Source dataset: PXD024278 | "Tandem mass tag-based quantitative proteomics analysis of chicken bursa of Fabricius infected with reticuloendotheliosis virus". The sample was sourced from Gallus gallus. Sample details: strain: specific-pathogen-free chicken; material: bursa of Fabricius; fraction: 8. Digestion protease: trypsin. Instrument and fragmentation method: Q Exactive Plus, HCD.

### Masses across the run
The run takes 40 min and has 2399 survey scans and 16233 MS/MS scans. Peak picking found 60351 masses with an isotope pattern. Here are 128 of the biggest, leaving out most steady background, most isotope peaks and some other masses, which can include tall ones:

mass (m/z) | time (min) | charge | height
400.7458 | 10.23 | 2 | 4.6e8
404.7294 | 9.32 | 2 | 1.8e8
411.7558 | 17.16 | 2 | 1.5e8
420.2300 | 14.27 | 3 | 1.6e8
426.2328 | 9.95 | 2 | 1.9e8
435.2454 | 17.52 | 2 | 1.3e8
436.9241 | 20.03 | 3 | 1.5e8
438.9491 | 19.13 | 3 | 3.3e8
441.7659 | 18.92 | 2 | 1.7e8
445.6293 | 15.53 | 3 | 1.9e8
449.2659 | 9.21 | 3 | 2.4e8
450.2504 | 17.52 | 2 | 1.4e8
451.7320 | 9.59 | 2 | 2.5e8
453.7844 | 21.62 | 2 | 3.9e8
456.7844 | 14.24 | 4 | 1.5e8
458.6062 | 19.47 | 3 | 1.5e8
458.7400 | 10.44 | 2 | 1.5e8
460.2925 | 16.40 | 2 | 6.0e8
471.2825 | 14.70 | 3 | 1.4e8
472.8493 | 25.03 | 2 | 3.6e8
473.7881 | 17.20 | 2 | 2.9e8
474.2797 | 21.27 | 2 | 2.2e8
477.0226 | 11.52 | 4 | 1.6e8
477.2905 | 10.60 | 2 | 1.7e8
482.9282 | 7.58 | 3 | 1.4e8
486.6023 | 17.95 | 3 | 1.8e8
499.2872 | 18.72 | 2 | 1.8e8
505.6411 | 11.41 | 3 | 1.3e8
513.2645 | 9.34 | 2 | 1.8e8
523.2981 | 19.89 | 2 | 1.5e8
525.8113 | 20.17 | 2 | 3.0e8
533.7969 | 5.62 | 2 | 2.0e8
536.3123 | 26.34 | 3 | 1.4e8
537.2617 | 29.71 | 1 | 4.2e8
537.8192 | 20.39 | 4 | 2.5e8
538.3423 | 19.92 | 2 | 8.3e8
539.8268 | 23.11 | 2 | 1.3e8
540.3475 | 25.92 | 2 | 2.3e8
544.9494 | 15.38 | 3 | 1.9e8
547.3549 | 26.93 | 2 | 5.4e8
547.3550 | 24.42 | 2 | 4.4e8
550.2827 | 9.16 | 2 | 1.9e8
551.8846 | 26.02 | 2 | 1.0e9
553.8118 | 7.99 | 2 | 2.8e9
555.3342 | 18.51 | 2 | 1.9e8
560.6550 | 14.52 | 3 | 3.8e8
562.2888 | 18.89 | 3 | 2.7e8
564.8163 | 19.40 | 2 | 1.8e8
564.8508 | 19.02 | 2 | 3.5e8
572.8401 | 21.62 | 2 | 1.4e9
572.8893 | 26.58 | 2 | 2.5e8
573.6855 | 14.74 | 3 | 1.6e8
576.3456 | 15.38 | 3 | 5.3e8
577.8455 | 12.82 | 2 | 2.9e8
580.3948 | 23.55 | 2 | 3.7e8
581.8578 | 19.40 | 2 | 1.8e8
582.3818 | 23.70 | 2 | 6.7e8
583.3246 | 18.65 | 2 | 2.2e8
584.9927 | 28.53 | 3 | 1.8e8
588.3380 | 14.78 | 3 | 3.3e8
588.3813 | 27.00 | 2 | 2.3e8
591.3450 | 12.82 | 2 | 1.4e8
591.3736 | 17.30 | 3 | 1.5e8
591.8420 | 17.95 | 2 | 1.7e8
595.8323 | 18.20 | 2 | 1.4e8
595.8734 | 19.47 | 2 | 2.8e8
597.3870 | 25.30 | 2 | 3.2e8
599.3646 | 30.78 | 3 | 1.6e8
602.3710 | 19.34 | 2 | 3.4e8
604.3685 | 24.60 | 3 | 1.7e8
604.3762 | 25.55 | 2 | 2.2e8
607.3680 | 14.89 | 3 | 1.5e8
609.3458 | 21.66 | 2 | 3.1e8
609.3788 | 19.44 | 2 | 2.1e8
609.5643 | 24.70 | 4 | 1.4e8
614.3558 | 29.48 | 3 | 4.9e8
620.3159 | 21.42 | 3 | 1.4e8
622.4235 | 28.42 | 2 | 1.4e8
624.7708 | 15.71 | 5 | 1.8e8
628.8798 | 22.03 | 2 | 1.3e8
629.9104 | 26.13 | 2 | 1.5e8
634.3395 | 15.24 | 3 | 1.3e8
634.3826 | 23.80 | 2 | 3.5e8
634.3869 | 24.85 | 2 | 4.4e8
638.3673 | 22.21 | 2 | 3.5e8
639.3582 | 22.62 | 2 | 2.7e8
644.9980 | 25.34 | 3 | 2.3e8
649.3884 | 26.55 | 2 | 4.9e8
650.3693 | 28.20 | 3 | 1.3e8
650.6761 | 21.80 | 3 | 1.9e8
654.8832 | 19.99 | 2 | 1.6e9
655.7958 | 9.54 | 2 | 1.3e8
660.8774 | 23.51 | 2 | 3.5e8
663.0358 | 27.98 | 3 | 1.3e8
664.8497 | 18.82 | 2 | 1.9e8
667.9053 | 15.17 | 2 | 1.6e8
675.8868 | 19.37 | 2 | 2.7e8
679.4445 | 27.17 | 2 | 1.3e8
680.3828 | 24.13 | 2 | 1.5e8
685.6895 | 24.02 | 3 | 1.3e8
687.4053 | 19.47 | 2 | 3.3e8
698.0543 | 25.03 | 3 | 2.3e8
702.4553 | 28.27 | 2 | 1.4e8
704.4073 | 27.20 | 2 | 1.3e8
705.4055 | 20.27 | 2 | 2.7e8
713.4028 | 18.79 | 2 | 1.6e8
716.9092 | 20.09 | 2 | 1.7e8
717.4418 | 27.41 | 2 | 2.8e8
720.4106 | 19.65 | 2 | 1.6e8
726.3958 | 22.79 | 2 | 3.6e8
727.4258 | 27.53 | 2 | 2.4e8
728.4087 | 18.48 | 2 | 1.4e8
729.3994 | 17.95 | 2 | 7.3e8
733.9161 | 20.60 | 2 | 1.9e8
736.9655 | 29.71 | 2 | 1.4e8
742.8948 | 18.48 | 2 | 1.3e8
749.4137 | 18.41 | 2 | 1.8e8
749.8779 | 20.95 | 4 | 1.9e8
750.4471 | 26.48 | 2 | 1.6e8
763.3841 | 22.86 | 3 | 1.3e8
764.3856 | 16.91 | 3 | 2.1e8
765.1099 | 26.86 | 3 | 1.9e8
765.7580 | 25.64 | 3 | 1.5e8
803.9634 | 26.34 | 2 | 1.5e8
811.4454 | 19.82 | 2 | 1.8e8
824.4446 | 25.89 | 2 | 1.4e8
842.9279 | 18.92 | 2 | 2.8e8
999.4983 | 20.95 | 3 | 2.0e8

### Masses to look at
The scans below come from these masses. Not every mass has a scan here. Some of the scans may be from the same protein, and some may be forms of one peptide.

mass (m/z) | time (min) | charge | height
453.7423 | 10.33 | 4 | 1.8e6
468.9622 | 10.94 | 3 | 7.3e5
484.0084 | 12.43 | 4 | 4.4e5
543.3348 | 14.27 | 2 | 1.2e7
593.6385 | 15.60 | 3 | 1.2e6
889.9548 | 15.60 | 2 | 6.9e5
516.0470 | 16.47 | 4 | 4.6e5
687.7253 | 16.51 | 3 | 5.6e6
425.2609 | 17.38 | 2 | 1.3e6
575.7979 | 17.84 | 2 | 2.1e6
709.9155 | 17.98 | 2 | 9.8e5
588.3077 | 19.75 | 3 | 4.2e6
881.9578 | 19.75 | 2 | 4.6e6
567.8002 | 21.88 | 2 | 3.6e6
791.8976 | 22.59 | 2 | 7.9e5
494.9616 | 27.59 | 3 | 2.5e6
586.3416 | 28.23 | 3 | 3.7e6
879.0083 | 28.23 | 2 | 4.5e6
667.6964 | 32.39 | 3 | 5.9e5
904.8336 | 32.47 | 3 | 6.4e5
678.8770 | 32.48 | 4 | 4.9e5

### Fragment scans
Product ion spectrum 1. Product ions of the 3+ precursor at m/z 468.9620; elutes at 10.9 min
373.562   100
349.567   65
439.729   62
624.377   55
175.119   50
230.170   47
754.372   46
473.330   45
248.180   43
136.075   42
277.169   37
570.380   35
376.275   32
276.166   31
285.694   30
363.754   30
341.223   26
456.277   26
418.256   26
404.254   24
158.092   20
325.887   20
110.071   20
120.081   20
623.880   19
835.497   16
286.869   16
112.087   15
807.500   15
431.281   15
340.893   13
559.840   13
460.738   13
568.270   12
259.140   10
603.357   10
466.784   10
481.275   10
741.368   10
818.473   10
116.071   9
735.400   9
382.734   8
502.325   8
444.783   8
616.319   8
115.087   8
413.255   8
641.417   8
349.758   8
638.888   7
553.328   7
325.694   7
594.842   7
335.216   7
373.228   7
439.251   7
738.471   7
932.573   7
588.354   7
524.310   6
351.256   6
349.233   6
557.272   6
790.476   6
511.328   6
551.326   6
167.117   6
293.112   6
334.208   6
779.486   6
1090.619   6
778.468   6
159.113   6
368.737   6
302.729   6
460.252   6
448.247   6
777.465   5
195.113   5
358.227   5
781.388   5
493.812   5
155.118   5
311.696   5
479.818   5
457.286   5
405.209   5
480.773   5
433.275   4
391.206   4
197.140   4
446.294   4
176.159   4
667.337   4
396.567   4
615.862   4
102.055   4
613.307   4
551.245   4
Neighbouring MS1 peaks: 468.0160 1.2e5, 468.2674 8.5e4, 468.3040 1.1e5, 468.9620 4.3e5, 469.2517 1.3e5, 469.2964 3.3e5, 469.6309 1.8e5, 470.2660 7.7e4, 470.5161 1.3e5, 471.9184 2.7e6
Shortlist:
- [+229.1629]-SRPPPAPPK[+229.1629]: 99%
Source protein: Tyrosine-protein kinase (BLK, E1BYL7)
Ion assignments: 112.087 imm. R-NH3, 230.170 whole tag, 277.169 b3-NH3++, 285.694 y3++, 325.694 b4-NH3++, 334.208 b4++, 376.275 y1+, 382.734 b5++, 418.256 b6++, 456.277 b2-NH3+, 460.252 internal PPPAP, 473.330 y2+, 553.328 b3-NH3+, 570.380 y3+, 641.417 y4+, 738.471 y5+, 807.500 a6+, 818.473 b6-NH3+, 835.497 b6+, 932.573 y7+

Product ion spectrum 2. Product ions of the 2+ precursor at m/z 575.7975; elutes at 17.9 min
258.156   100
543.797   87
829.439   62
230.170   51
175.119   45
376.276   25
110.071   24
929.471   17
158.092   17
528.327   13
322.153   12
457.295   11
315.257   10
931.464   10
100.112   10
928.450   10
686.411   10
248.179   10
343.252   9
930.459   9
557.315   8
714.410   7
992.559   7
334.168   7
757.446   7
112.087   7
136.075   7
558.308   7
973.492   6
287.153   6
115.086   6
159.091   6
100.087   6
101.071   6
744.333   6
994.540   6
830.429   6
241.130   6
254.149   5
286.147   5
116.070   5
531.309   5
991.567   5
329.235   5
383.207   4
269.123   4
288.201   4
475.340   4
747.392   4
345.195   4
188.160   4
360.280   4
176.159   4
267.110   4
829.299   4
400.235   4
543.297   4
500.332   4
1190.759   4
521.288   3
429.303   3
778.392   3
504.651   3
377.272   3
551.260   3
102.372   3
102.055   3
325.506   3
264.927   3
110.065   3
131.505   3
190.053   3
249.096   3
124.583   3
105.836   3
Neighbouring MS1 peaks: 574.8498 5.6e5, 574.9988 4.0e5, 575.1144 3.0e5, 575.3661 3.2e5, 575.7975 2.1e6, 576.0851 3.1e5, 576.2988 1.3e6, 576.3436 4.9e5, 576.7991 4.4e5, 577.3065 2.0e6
Shortlist:
- [+229.1629]-INAWDM[+15.9949]R: 98%
Source protein: Thimet oligopeptidase (THOP1, A0A8V1A9D7)
Ion assignments: 112.087 imm. R-NH3, 158.092 y1-NH3+, 159.091 imm. W, 175.119 y1+, 230.170 whole tag, 258.156 y2-CH4SO+, 315.257 a1+, 322.153 y2+, 343.252 b1+, 429.303 a2+, 457.295 b2+, 500.332 a3+, 528.327 b3+, 543.797 parent-CH4SO++, 686.411 a4+, 714.410 b4+, 829.439 b5+

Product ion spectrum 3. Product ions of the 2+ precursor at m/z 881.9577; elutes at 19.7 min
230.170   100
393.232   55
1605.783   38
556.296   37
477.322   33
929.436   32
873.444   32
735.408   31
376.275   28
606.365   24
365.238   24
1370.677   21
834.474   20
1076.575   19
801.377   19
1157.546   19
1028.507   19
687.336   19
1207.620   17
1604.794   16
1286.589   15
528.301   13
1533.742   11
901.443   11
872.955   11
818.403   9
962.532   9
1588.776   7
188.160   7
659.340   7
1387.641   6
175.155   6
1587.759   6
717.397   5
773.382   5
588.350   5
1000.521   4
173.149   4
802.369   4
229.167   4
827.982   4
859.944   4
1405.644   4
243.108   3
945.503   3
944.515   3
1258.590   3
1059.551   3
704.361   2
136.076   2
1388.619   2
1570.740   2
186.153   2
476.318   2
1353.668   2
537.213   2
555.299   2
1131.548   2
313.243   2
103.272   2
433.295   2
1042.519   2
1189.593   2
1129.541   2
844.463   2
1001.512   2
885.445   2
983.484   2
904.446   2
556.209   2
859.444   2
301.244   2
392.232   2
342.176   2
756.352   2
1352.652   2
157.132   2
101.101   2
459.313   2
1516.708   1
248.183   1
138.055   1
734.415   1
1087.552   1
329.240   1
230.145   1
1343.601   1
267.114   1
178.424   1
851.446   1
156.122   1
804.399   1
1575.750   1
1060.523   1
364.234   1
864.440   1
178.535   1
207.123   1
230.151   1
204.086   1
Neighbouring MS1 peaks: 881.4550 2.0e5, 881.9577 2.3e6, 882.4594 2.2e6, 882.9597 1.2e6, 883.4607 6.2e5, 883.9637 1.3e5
Shortlist:
- [+229.1629]-YYMNQVEETK[+229.1629]: 99%
Source protein: Thimet oligopeptidase (THOP1, A0A8V1A9D7)
Ion assignments: 136.076 imm. Y, 230.170 whole tag, 243.108 internal NQ, 342.176 internal NQV, 365.238 a1+, 376.275 y1+, 393.232 b1+, 459.313 y2-H2O+, 477.322 y2+, 528.301 a2+, 537.213 internal YMNQ, 556.296 b2+, 588.350 y3-H2O+, 606.365 y3+, 659.340 a3+, 687.336 b3+, 717.397 y4-H2O+, 735.408 y4+, 773.382 a4+, 801.377 b4+, 834.474 y5+, 872.955 parent-H2O++, 873.444 parent-NH3++, 901.443 a5+, 929.436 b5+, 944.515 y6-H2O+, 945.503 y6-NH3+, 962.532 y6+, 1028.507 b6+, 1059.551 y7-NH3+, 1076.575 y7+, 1157.546 b7+, 1207.620 y8+, 1258.590 a8+, 1286.589 b8+, 1370.677 y9+, 1387.641 b9+

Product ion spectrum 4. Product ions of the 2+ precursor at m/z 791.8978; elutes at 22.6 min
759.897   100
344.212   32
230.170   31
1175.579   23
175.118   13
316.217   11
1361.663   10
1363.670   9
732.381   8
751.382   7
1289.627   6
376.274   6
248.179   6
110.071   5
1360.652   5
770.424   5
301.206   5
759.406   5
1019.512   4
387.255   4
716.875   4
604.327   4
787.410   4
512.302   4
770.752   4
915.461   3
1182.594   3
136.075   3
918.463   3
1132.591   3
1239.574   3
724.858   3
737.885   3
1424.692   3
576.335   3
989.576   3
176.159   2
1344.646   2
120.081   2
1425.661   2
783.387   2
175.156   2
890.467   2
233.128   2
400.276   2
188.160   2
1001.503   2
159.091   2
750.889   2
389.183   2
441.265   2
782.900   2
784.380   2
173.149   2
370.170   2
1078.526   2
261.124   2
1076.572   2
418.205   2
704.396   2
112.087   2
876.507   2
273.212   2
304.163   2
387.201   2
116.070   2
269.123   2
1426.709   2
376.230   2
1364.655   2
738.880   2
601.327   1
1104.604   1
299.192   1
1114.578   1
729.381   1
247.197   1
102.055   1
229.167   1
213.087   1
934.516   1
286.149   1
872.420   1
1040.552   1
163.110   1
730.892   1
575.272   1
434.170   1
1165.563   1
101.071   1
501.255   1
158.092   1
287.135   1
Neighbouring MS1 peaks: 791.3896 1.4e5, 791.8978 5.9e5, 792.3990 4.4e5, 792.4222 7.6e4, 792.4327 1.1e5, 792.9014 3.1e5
Shortlist:
- [+229.1629]-NPYQWTLM[+15.9949]ER: 99%
Source protein: NADH dehydrogenase [ubiquinone] 1 alpha subcomplex subunit 1 (NDUFA1, A0A8V0YHM9)
Ion assignments: 101.071 imm. Q, 102.055 imm. E, 112.087 imm. R-NH3, 136.075 imm. Y, 158.092 y1-NH3+, 159.091 imm. W, 175.118 y1+, 230.170 whole tag, 286.149 y2-H2O+, 287.135 y2-NH3+, 304.163 y2+, 316.217 a1+, 344.212 b1+, 387.201 y3-CH4SO+, 389.183 internal PYQ, 434.170 y3-NH3+, 441.265 b2+, 576.335 a3+, 601.327 y5-CH4SO+, 604.327 b3+, 704.396 a4+, 732.381 b4+, 759.897 parent-CH4SO++, 783.387 parent-NH3++, 787.410 y6-CH4SO+, 890.467 a5+, 915.461 y7-CH4SO+, 918.463 b5+, 1001.503 b6-H2O+, 1019.512 b6+, 1078.526 y8-CH4SO+, 1104.604 a7+, 1114.578 b7-H2O+, 1132.591 b7+, 1175.579 y9-CH4SO+, 1239.574 y9+

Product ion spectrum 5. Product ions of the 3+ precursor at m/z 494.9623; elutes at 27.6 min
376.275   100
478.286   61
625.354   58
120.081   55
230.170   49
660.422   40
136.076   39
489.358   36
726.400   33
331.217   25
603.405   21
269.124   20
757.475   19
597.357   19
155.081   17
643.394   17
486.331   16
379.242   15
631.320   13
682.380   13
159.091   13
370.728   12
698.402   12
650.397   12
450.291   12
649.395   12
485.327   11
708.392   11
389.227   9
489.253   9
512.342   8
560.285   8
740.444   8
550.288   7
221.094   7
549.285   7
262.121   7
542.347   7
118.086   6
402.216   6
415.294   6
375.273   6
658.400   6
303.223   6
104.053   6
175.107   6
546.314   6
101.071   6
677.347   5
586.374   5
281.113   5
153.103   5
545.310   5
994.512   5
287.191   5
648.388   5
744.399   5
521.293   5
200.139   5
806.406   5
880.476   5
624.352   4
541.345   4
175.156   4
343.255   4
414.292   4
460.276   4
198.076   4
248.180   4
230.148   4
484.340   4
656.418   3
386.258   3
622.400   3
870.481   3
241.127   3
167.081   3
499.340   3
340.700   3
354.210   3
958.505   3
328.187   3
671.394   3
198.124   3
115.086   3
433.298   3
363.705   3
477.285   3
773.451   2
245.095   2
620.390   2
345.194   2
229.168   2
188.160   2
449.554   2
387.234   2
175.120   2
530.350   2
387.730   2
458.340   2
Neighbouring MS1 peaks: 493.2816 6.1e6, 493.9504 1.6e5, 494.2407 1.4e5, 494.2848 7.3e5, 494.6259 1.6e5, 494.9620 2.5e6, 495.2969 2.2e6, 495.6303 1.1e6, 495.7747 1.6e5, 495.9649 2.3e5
Shortlist:
- [+229.1629]-TFFTPGNLK[+229.1629]: 99%
Source protein: RNA helicase (DDX17, A0A1D5PD32)
Ion assignments: 120.081 imm. F, 155.081 internal PG, 230.170 whole tag, 269.124 internal PGN, 303.223 a1+, 331.217 b1+, 370.728 y5-NH3++, 376.275 y1+, 379.242 y5++, 450.291 a2+, 460.276 b2-H2O+, 478.286 b2+, 489.358 y2+, 586.374 y3-NH3+, 597.357 a3+, 603.405 y3+, 625.354 b3+, 643.394 y4-NH3+, 660.422 y4+, 698.402 a4+, 708.392 b4-H2O+, 726.400 b4+, 740.444 y5-NH3+, 757.475 y5+, 880.476 b6+, 994.512 b7+

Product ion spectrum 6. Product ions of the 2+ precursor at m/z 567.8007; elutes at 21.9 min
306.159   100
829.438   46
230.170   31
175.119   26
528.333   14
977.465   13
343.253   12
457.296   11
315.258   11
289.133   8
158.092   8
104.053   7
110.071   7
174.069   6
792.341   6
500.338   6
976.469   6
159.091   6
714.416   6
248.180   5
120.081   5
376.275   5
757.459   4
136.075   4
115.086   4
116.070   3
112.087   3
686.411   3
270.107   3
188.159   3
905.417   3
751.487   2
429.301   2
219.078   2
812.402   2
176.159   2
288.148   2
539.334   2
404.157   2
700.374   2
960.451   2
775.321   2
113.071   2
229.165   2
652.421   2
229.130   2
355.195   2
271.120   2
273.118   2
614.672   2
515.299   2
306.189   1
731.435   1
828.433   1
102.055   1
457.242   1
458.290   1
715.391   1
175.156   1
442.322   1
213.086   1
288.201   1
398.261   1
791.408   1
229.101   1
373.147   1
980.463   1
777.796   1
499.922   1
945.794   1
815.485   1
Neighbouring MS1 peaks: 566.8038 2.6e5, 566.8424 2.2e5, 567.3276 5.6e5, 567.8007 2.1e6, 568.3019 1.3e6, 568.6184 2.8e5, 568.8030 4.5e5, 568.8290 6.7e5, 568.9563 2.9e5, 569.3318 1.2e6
Relative to scan 2, this peptide measures about 15.99 Da lighter. Shared peaks include that scan's b1+, b2+, b3+, b4+, b5+ and y1+. Shifted by that mass: scan 2's y2+ to 306.159.
Shortlist:
- [+229.1629]-INAWDMR: 98%
Source protein: Thimet oligopeptidase (THOP1, A0A8V1A9D7)
Ion assignments: 104.053 imm. M, 112.087 imm. R-NH3, 158.092 y1-NH3+, 159.091 imm. W, 175.119 y1+, 230.170 whole tag, 288.148 y2-H2O+, 289.133 y2-NH3+, 306.159 y2+, 315.258 a1+, 343.253 b1+, 373.147 internal AWD, 404.157 y3-NH3+, 429.301 a2+, 457.296 b2+, 500.338 a3+, 528.333 b3+, 714.416 b4+, 775.321 y6-NH3+, 792.341 y6+, 829.438 b5+

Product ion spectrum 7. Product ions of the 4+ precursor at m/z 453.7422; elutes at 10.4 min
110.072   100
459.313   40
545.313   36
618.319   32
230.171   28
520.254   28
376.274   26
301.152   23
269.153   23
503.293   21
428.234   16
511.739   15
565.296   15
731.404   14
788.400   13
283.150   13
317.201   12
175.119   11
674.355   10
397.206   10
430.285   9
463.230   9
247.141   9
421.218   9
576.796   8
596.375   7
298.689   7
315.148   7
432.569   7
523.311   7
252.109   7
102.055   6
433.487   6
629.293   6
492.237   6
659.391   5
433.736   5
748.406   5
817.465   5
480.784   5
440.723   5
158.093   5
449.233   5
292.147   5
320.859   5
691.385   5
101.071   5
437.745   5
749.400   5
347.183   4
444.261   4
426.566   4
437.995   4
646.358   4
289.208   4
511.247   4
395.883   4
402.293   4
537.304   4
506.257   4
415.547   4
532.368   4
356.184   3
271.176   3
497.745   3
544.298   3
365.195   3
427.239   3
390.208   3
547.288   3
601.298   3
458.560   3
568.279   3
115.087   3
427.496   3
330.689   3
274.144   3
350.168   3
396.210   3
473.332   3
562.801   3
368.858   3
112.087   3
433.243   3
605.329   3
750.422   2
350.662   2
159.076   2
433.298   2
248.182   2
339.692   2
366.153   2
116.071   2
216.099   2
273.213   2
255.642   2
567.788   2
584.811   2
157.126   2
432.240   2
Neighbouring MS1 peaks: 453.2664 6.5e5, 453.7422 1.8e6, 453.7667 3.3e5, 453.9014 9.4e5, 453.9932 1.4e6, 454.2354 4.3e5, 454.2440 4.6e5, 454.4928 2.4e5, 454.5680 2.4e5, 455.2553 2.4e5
Shortlist:
- [+229.1629]-SLDENHNLHM[+15.9949]K[+229.1629]: 99%
Source protein: Serine/threonine-protein kinase 10 (STK10, F1NBT0)
Ion assignments: 102.055 imm. E, 110.072 imm. H, 230.171 whole tag, 289.208 a1+, 298.689 y3-CH4SO++, 317.201 b1+, 330.689 y3++, 365.195 internal HNL, 366.153 internal NHN, 376.274 y1+, 402.293 a2+, 430.285 b2+, 437.745 parent-CH4SO++++, 437.995 parent-CH4SO++++ 13C, 449.233 parent-H2O++++, 459.313 y2-CH4SO+, 463.230 b6++, 511.247 b7-H2O++, 511.739 b7-NH3++, 520.254 b7++, 523.311 y2+, 545.313 b3+, 567.788 b8-H2O++, 568.279 b8-NH3++, 576.796 b8++, 596.375 y3-CH4SO+, 646.358 a4+, 674.355 b4+, 788.400 b5+

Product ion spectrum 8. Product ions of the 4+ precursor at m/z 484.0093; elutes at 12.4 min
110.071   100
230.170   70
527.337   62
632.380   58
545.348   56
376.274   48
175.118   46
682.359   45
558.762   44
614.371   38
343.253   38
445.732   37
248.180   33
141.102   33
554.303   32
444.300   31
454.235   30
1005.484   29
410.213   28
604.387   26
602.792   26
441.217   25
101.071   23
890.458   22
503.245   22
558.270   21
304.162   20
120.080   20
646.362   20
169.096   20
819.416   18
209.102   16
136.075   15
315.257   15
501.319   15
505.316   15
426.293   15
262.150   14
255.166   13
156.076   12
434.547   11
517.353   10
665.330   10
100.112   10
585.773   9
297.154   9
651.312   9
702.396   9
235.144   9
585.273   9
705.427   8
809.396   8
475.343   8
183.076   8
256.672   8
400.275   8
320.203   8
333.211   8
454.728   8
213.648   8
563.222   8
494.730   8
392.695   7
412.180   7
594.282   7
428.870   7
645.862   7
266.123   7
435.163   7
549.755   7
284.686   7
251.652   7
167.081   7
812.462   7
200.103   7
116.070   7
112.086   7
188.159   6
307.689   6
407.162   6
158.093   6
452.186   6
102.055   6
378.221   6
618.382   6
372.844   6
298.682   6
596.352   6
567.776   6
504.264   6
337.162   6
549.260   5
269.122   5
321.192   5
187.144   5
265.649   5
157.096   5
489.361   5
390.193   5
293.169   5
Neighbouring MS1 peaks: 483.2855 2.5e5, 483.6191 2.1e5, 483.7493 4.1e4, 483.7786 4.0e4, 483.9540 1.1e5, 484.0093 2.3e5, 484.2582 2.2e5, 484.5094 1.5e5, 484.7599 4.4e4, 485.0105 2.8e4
Shortlist:
- [+229.1629]-LTTSPAQN[+0.9840]AHQLHER: 99%
Source protein: Engulfment and cell motility 1 (ELMO1, A0A8V0YZ47)
Ion assignments: 101.071 imm. Q, 102.055 imm. E, 110.071 imm. H, 112.086 imm. R-NH3, 141.102 internal PA-CO, 158.093 y1-NH3+, 169.096 internal PA, 175.118 y1+, 200.103 internal AQ, 209.102 internal AH, 230.170 whole tag, 266.123 internal HQ, 297.154 internal PAQ, 304.162 y2+, 315.257 a1+, 337.162 internal AHQ, 343.253 b1+, 410.213 y6++, 412.180 internal PAQN[+0.9840], 426.293 b2-H2O+, 434.547 y11+++, 441.217 y3+, 444.300 b2+, 445.732 y7++, 452.186 internal QN[+0.9840]AH, 494.730 y8-NH3++, 503.245 y8++, 517.353 a3+, 527.337 b3-H2O+, 545.348 b3+, 554.303 y4+, 558.270 y9-H2O++, 558.762 y9-NH3++, 594.282 y10-NH3++, 602.792 y10++, 604.387 a4+, 614.371 b4-H2O+, 632.380 b4+, 651.312 y11++, 665.330 y5-NH3+, 682.359 y5+, 819.416 y6+, 890.458 y7+, 1005.484 y8+

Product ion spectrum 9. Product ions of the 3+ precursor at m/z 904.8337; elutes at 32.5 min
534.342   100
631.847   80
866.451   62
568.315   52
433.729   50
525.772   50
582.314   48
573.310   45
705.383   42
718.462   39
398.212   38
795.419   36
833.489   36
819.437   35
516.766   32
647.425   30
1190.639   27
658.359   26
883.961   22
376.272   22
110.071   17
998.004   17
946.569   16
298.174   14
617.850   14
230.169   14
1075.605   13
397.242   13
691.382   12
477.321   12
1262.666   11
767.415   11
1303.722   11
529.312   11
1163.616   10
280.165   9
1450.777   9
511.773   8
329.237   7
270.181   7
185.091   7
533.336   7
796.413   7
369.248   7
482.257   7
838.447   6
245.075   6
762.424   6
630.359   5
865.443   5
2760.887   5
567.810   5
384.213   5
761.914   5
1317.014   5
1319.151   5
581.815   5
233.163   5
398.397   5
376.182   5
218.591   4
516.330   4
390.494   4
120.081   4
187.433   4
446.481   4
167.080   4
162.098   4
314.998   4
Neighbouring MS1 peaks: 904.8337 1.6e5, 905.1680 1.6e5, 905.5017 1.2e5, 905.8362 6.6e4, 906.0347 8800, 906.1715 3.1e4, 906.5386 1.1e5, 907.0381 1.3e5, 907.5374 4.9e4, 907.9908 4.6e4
Shortlist:
- [+229.1629]-VAEEHAPSIVFIDEIDAIGTK[+229.1629]: 99%
Source protein: a variant or close relative of 26S proteasome regulatory subunit 4 (PSMC1, Q90732)
Ion assignments: 110.071 imm. H, 120.081 imm. F, 167.080 internal PS-H2O, 185.091 internal PS, 230.169 whole tag, 245.075 internal DE, 280.165 internal PSI-H2O, 298.174 internal PSI, 329.237 b1+, 376.182 internal FID, 376.272 y1+, 397.242 internal PSIV, 398.212 b5++, 433.729 b6++, 477.321 y2+, 482.257 b7++, 516.330 y3-H2O+, 516.766 b8-H2O++, 525.772 b8++, 529.312 b3+, 534.342 y3+, 573.310 b9-H2O++, 582.314 b9++, 630.359 a4+, 631.847 b10++, 647.425 y4+, 658.359 b4+, 705.383 b11++, 718.462 y5+, 761.914 b12++, 767.415 a5+, 795.419 b5+, 819.437 b13++, 833.489 y6+, 866.451 b6+, 883.961 b14++, 946.569 y7+, 998.004 b16++, 1075.605 y8+, 1163.616 b9+, 1190.639 y9+, 1303.722 y10+, 1450.777 y11+

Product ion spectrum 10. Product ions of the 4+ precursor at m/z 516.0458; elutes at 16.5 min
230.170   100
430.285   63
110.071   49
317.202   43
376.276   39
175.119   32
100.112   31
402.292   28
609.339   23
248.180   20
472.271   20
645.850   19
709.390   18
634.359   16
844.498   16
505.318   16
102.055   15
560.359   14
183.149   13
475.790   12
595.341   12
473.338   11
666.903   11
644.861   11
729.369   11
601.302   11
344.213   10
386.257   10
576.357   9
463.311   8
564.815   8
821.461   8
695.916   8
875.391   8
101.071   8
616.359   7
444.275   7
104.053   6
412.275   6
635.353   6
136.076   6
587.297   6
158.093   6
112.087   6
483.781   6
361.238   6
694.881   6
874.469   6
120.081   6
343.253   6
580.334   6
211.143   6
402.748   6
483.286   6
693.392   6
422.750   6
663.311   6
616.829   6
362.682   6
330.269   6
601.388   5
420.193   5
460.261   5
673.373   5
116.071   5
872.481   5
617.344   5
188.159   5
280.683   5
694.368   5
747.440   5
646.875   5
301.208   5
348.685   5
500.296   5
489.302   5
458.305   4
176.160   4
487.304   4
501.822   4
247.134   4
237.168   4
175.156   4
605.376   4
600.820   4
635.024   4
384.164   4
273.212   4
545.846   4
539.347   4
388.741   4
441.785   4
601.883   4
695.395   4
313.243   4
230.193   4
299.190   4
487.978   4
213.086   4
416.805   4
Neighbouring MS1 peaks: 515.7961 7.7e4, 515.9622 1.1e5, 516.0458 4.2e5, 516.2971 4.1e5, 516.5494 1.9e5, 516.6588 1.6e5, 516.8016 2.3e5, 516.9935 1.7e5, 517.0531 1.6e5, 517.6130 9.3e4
Shortlist:
- [+229.1629]-NQEQMK[+229.1629]PLEEK[+229.1629]: 99%
Source protein: 26S proteasome regulatory subunit 4 (PSMC1, Q90732)
Ion assignments: 101.071 imm. Q, 102.055 imm. E, 104.053 imm. M, 230.170 whole tag, 344.213 b1+, 376.276 y1+, 422.750 y5++, 444.275 a2+, 472.271 b2+, 487.304 y2-H2O+, 505.318 y2+, 600.820 b6-NH3++, 601.388 y6++, 609.339 b6++, 634.359 y3+, 666.903 y7++, 729.369 b4+, 747.440 y4+, 844.498 y5+

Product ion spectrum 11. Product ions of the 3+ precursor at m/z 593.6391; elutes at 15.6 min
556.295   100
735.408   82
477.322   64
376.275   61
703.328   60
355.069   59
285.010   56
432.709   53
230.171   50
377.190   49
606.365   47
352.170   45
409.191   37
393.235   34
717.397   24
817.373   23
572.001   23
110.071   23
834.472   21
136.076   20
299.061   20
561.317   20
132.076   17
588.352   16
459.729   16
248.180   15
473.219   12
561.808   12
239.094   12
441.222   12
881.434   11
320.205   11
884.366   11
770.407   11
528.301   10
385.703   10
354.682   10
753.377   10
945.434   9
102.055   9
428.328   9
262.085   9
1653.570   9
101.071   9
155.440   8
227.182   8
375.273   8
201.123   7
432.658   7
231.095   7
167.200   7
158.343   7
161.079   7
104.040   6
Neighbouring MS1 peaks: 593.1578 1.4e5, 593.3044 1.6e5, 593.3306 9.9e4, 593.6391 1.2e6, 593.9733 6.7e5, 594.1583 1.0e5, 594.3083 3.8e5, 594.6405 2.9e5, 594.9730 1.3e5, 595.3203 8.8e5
Relative to scan 3, this peptide measures about 15.99 Da heavier. Recurring here: scan 3's b1+, b2+, y1+, y2+, y3+, y4+ and y5+. Moved by the same mass: scan 3's b3+ to 703.328, b4+ to 817.373, b5+ to 945.434.
Shortlist:
- [+229.1629]-YYM[+15.9949]NQVEETK[+229.1629]: 99%
Source protein: Thimet oligopeptidase (THOP1, A0A8V1A9D7)
Ion assignments: 101.071 imm. Q, 102.055 imm. E, 136.076 imm. Y, 230.171 whole tag, 231.095 internal ET, 262.085 internal M[+15.9949]N, 376.275 y1+, 393.235 b1+, 477.322 y2+, 528.301 a2+, 556.295 b2+, 588.352 y3-H2O+, 606.365 y3+, 703.328 b3+, 717.397 y4-H2O+, 735.408 y4+, 753.377 b4-CH4SO+, 817.373 b4+, 834.472 y5+, 881.434 b5-CH4SO+, 945.434 b5+

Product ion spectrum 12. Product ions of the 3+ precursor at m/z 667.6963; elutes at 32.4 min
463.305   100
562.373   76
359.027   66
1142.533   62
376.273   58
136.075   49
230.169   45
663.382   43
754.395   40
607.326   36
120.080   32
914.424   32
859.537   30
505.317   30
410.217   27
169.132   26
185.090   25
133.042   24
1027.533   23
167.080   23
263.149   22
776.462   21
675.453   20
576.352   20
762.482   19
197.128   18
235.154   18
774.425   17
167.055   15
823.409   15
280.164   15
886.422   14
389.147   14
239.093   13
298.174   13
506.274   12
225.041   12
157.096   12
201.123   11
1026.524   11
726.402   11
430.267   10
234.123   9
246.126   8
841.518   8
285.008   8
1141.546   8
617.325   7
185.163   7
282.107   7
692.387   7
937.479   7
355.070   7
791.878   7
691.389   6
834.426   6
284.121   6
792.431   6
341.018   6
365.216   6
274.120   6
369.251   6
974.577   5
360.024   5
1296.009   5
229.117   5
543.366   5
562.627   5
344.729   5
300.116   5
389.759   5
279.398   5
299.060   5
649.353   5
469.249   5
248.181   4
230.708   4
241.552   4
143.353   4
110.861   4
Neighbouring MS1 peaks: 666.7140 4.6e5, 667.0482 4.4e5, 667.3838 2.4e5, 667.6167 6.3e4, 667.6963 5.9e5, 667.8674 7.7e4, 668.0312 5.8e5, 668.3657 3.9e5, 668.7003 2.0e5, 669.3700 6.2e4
Shortlist:
- [+229.1629]-FETFC[+57.0215]LDPSLVSK[+229.1629]: 99%
Source protein: Signal recognition particle subunit SRP68 (SRP68, Q5ZJ33)
Ion assignments: 120.080 imm. F, 133.042 imm. C(cam), 230.169 whole tag, 280.164 internal PSL-H2O, 282.107 internal DPS-H2O, 298.174 internal PSL, 300.116 internal DPS, 376.273 y1+, 389.147 internal C[+57.0215]LD, 463.305 y2+, 506.274 b2+, 562.373 y3+, 607.326 b3+, 675.453 y4+, 726.402 a4+, 754.395 b4+, 762.482 y5+, 859.537 y6+, 886.422 a5+, 914.424 b5+, 974.577 y7+, 1142.533 b7+

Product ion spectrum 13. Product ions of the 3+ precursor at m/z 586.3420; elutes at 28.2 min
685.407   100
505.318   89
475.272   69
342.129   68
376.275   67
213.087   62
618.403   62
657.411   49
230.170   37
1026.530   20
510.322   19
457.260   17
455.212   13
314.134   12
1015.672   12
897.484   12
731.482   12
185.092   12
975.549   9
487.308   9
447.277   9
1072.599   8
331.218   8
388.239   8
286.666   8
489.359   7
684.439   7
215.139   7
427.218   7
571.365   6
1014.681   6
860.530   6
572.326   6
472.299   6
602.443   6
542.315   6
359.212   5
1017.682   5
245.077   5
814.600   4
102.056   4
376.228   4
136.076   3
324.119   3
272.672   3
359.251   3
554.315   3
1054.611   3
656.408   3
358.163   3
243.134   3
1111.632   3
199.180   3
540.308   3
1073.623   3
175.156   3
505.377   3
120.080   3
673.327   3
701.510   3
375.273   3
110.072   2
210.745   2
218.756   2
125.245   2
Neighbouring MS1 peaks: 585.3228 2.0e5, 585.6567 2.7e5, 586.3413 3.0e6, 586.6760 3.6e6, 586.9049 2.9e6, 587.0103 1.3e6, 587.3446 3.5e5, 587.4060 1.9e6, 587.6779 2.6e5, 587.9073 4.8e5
Shortlist:
- [+229.1629]-TGSPIPDELLEK[+229.1629]: 99%
Source protein: Thimet oligopeptidase (THOP1, A0A8V1A9D7)
Ion assignments: 102.056 imm. E, 185.092 internal SP, 213.087 internal PD, 215.139 internal EL-CO, 230.170 whole tag, 243.134 internal EL, 245.077 internal DE, 324.119 internal PDE-H2O, 331.218 b1+, 342.129 internal PDE, 358.163 internal DEL, 359.251 y1-NH3+, 376.275 y1+, 388.239 b2+, 447.277 a3+, 455.212 internal IPDE, 457.260 b3-H2O+, 475.272 b3+, 487.308 y2-H2O+, 505.318 y2+, 554.315 b4-H2O+, 572.326 b4+, 618.403 y3+, 657.411 a5+, 685.407 b5+, 731.482 y4+, 860.530 y5+, 897.484 b7+, 975.549 y6+, 1026.530 b8+, 1072.599 y7+

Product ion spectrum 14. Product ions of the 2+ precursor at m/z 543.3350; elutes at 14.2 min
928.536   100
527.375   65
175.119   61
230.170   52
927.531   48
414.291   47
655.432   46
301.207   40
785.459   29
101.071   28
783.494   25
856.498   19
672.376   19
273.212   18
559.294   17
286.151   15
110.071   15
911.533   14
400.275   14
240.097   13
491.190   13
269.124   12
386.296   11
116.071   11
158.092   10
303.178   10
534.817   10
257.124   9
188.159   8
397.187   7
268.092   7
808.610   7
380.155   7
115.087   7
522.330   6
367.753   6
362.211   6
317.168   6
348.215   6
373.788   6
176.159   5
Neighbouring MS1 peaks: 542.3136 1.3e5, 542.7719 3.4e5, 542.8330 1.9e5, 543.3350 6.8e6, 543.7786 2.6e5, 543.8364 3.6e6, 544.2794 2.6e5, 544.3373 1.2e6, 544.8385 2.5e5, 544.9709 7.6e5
Shortlist:
- [+229.1629]-ALLQQQR: 99%
Source protein: Signal recognition particle subunit SRP68 (SRP68, Q5ZJ33)
Ion assignments: 101.071 imm. Q, 158.092 y1-NH3+, 175.119 y1+, 230.170 whole tag, 257.124 internal QQ, 273.212 a1+, 286.151 y2-NH3+, 301.207 b1+, 303.178 y2+, 386.296 a2+, 414.291 b2+, 527.375 b3+, 534.817 parent-NH3++, 559.294 y4+, 655.432 b4+, 672.376 y5+, 783.494 b5+, 785.459 y6+

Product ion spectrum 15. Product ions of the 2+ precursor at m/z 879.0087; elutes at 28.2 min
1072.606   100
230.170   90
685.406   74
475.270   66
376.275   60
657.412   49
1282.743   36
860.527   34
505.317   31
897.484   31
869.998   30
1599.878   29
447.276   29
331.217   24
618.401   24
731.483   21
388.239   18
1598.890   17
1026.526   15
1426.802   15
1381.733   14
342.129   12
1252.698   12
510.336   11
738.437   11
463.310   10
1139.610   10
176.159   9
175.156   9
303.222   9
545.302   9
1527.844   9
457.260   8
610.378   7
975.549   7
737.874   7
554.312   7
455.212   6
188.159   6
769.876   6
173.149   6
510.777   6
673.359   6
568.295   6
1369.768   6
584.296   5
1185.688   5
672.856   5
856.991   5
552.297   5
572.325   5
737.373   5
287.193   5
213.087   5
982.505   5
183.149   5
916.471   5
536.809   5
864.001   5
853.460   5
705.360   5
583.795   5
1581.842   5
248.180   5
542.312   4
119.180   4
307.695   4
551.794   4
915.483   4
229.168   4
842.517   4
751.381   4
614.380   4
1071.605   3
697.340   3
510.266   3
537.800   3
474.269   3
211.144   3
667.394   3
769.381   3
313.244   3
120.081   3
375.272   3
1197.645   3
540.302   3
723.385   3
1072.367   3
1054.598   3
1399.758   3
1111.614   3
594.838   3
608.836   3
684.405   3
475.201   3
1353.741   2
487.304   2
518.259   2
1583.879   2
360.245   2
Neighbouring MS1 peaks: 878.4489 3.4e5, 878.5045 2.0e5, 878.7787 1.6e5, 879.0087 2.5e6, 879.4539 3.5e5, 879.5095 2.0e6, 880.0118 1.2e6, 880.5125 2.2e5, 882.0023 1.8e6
Same neutral mass as scan 13, in a different charge state and at about the same time. Recurring here: that scan's b8+, y1+, y2+, y3+, y4+, y5+, y6+ and y7+.
Shortlist:
- [+229.1629]-TGSPIPDELLEK[+229.1629]: 99%
Source protein: Thimet oligopeptidase (THOP1, A0A8V1A9D7)
Ion assignments: 183.149 internal PI-CO, 211.144 internal PI, 213.087 internal PD, 230.170 whole tag, 303.222 a1+, 331.217 b1+, 342.129 internal PDE, 360.245 a2+, 376.275 y1+, 388.239 b2+, 447.276 a3+, 455.212 internal IPDE, 457.260 b3-H2O+, 475.270 b3+, 487.304 y2-H2O+, 505.317 y2+, 536.809 y7++, 554.312 b4-H2O+, 568.295 internal PDELL, 572.325 b4+, 618.401 y3+, 657.412 a5+, 667.394 b5-H2O+, 685.406 b5+, 697.340 internal PDELLE, 731.483 y4+, 842.517 y5-H2O+, 860.527 y5+, 869.998 parent-H2O++, 897.484 b7+, 975.549 y6+, 1026.526 b8+, 1054.598 y7-H2O+, 1072.606 y7+, 1111.614 a9+, 1139.610 b9+, 1185.688 y8+, 1252.698 b10+, 1282.743 y9+, 1353.741 a11+, 1369.768 y10+, 1381.733 b11+, 1426.802 y11+

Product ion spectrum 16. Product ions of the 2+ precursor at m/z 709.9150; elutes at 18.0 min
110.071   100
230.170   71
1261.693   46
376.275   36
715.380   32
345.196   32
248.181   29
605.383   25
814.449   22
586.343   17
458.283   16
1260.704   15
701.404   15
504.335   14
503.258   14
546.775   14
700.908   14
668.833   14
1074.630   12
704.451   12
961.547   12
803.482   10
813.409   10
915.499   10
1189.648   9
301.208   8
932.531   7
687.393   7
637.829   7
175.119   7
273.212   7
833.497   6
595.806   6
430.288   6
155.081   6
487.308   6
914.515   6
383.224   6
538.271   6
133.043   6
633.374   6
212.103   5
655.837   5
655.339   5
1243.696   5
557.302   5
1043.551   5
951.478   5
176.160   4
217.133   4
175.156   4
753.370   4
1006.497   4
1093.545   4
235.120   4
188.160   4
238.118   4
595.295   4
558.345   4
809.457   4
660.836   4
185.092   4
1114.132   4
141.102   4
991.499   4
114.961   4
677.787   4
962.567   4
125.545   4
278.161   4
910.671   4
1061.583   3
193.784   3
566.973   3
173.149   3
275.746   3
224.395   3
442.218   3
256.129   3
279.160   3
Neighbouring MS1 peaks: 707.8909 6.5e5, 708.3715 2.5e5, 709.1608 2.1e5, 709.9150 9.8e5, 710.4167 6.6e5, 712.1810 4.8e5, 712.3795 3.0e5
Shortlist:
- [+229.1629]-DLQEVTQK[+229.1629]: 99%
Source protein: DOP1 leucine zipper like protein B (DOP1B, A0A8V0YPW6)
Ion assignments: 230.170 whole tag, 345.196 b1+, 376.275 y1+, 430.288 a2+, 458.283 b2+, 487.308 y2-NH3+, 504.335 y2+, 558.345 a3+, 586.343 b3+, 605.383 y3+, 700.908 parent-H2O++, 701.404 parent-NH3++, 704.451 y4+, 715.380 b4+, 814.449 b5+, 833.497 y5+, 915.499 b6+, 961.547 y6+, 1043.551 b7+, 1074.630 y7+

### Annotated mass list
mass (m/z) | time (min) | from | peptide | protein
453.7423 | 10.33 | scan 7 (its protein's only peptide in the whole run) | [+229.1629]-SLDENHNLHM[+15.9949]K[+229.1629] | STK10 (rests on one peptide)
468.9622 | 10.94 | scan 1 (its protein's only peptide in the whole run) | [+229.1629]-SRPPPAPPK[+229.1629] | BLK (rests on one peptide)
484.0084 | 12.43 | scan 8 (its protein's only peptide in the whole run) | [+229.1629]-LTTSPAQN[+0.9840]AHQLHER | ELMO1 (rests on one peptide)
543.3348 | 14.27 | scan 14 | [+229.1629]-ALLQQQR | SRP68
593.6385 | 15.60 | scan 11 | [+229.1629]-YYM[+15.9949]NQVEETK[+229.1629] | THOP1
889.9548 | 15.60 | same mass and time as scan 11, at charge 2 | [+229.1629]-YYM[+15.9949]NQVEETK[+229.1629] | THOP1
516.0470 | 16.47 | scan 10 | [+229.1629]-NQEQMK[+229.1629]PLEEK[+229.1629] | PSMC1
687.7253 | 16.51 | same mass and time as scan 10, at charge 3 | [+229.1629]-NQEQMK[+229.1629]PLEEK[+229.1629] | PSMC1
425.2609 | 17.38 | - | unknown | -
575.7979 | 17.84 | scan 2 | [+229.1629]-INAWDM[+15.9949]R | THOP1
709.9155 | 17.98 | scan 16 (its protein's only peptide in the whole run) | [+229.1629]-DLQEVTQK[+229.1629] | DOP1B (rests on one peptide)
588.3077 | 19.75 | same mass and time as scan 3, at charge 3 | [+229.1629]-YYMNQVEETK[+229.1629] | THOP1
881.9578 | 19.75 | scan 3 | [+229.1629]-YYMNQVEETK[+229.1629] | THOP1
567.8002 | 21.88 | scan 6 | [+229.1629]-INAWDMR | THOP1
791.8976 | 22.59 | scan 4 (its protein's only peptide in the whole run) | [+229.1629]-NPYQWTLM[+15.9949]ER | NDUFA1 (rests on one peptide)
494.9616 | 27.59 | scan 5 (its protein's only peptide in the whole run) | [+229.1629]-TFFTPGNLK[+229.1629] | DDX17 (rests on one peptide)
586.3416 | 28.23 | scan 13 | [+229.1629]-TGSPIPDELLEK[+229.1629] | THOP1
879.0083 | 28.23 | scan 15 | [+229.1629]-TGSPIPDELLEK[+229.1629] | THOP1
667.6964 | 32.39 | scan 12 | [+229.1629]-FETFC[+57.0215]LDPSLVSK[+229.1629] | SRP68
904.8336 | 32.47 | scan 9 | [+229.1629]-VAEEHAPSIVFIDEIDAIGTK[+229.1629] | a variant or close relative of PSMC1
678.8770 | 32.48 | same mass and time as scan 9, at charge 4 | [+229.1629]-VAEEHAPSIVFIDEIDAIGTK[+229.1629] | a variant or close relative of PSMC1

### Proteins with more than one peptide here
- Scans 2, 3, 6, 11, 13 and 15: 3 peptides of Thimet oligopeptidase (THOP1, A0A8V1A9D7). These scans cover residues 330-346 and 525-536 of its 686 residues.
- Scans 9 and 10: 2 peptides of 26S proteasome regulatory subunit 4 (PSMC1, Q90732) or of its close relatives.
- Scans 12 and 14: 2 peptides of Signal recognition particle subunit SRP68 (SRP68, Q5ZJ33). These scans cover residues 380-386 and 533-545 of its 602 residues.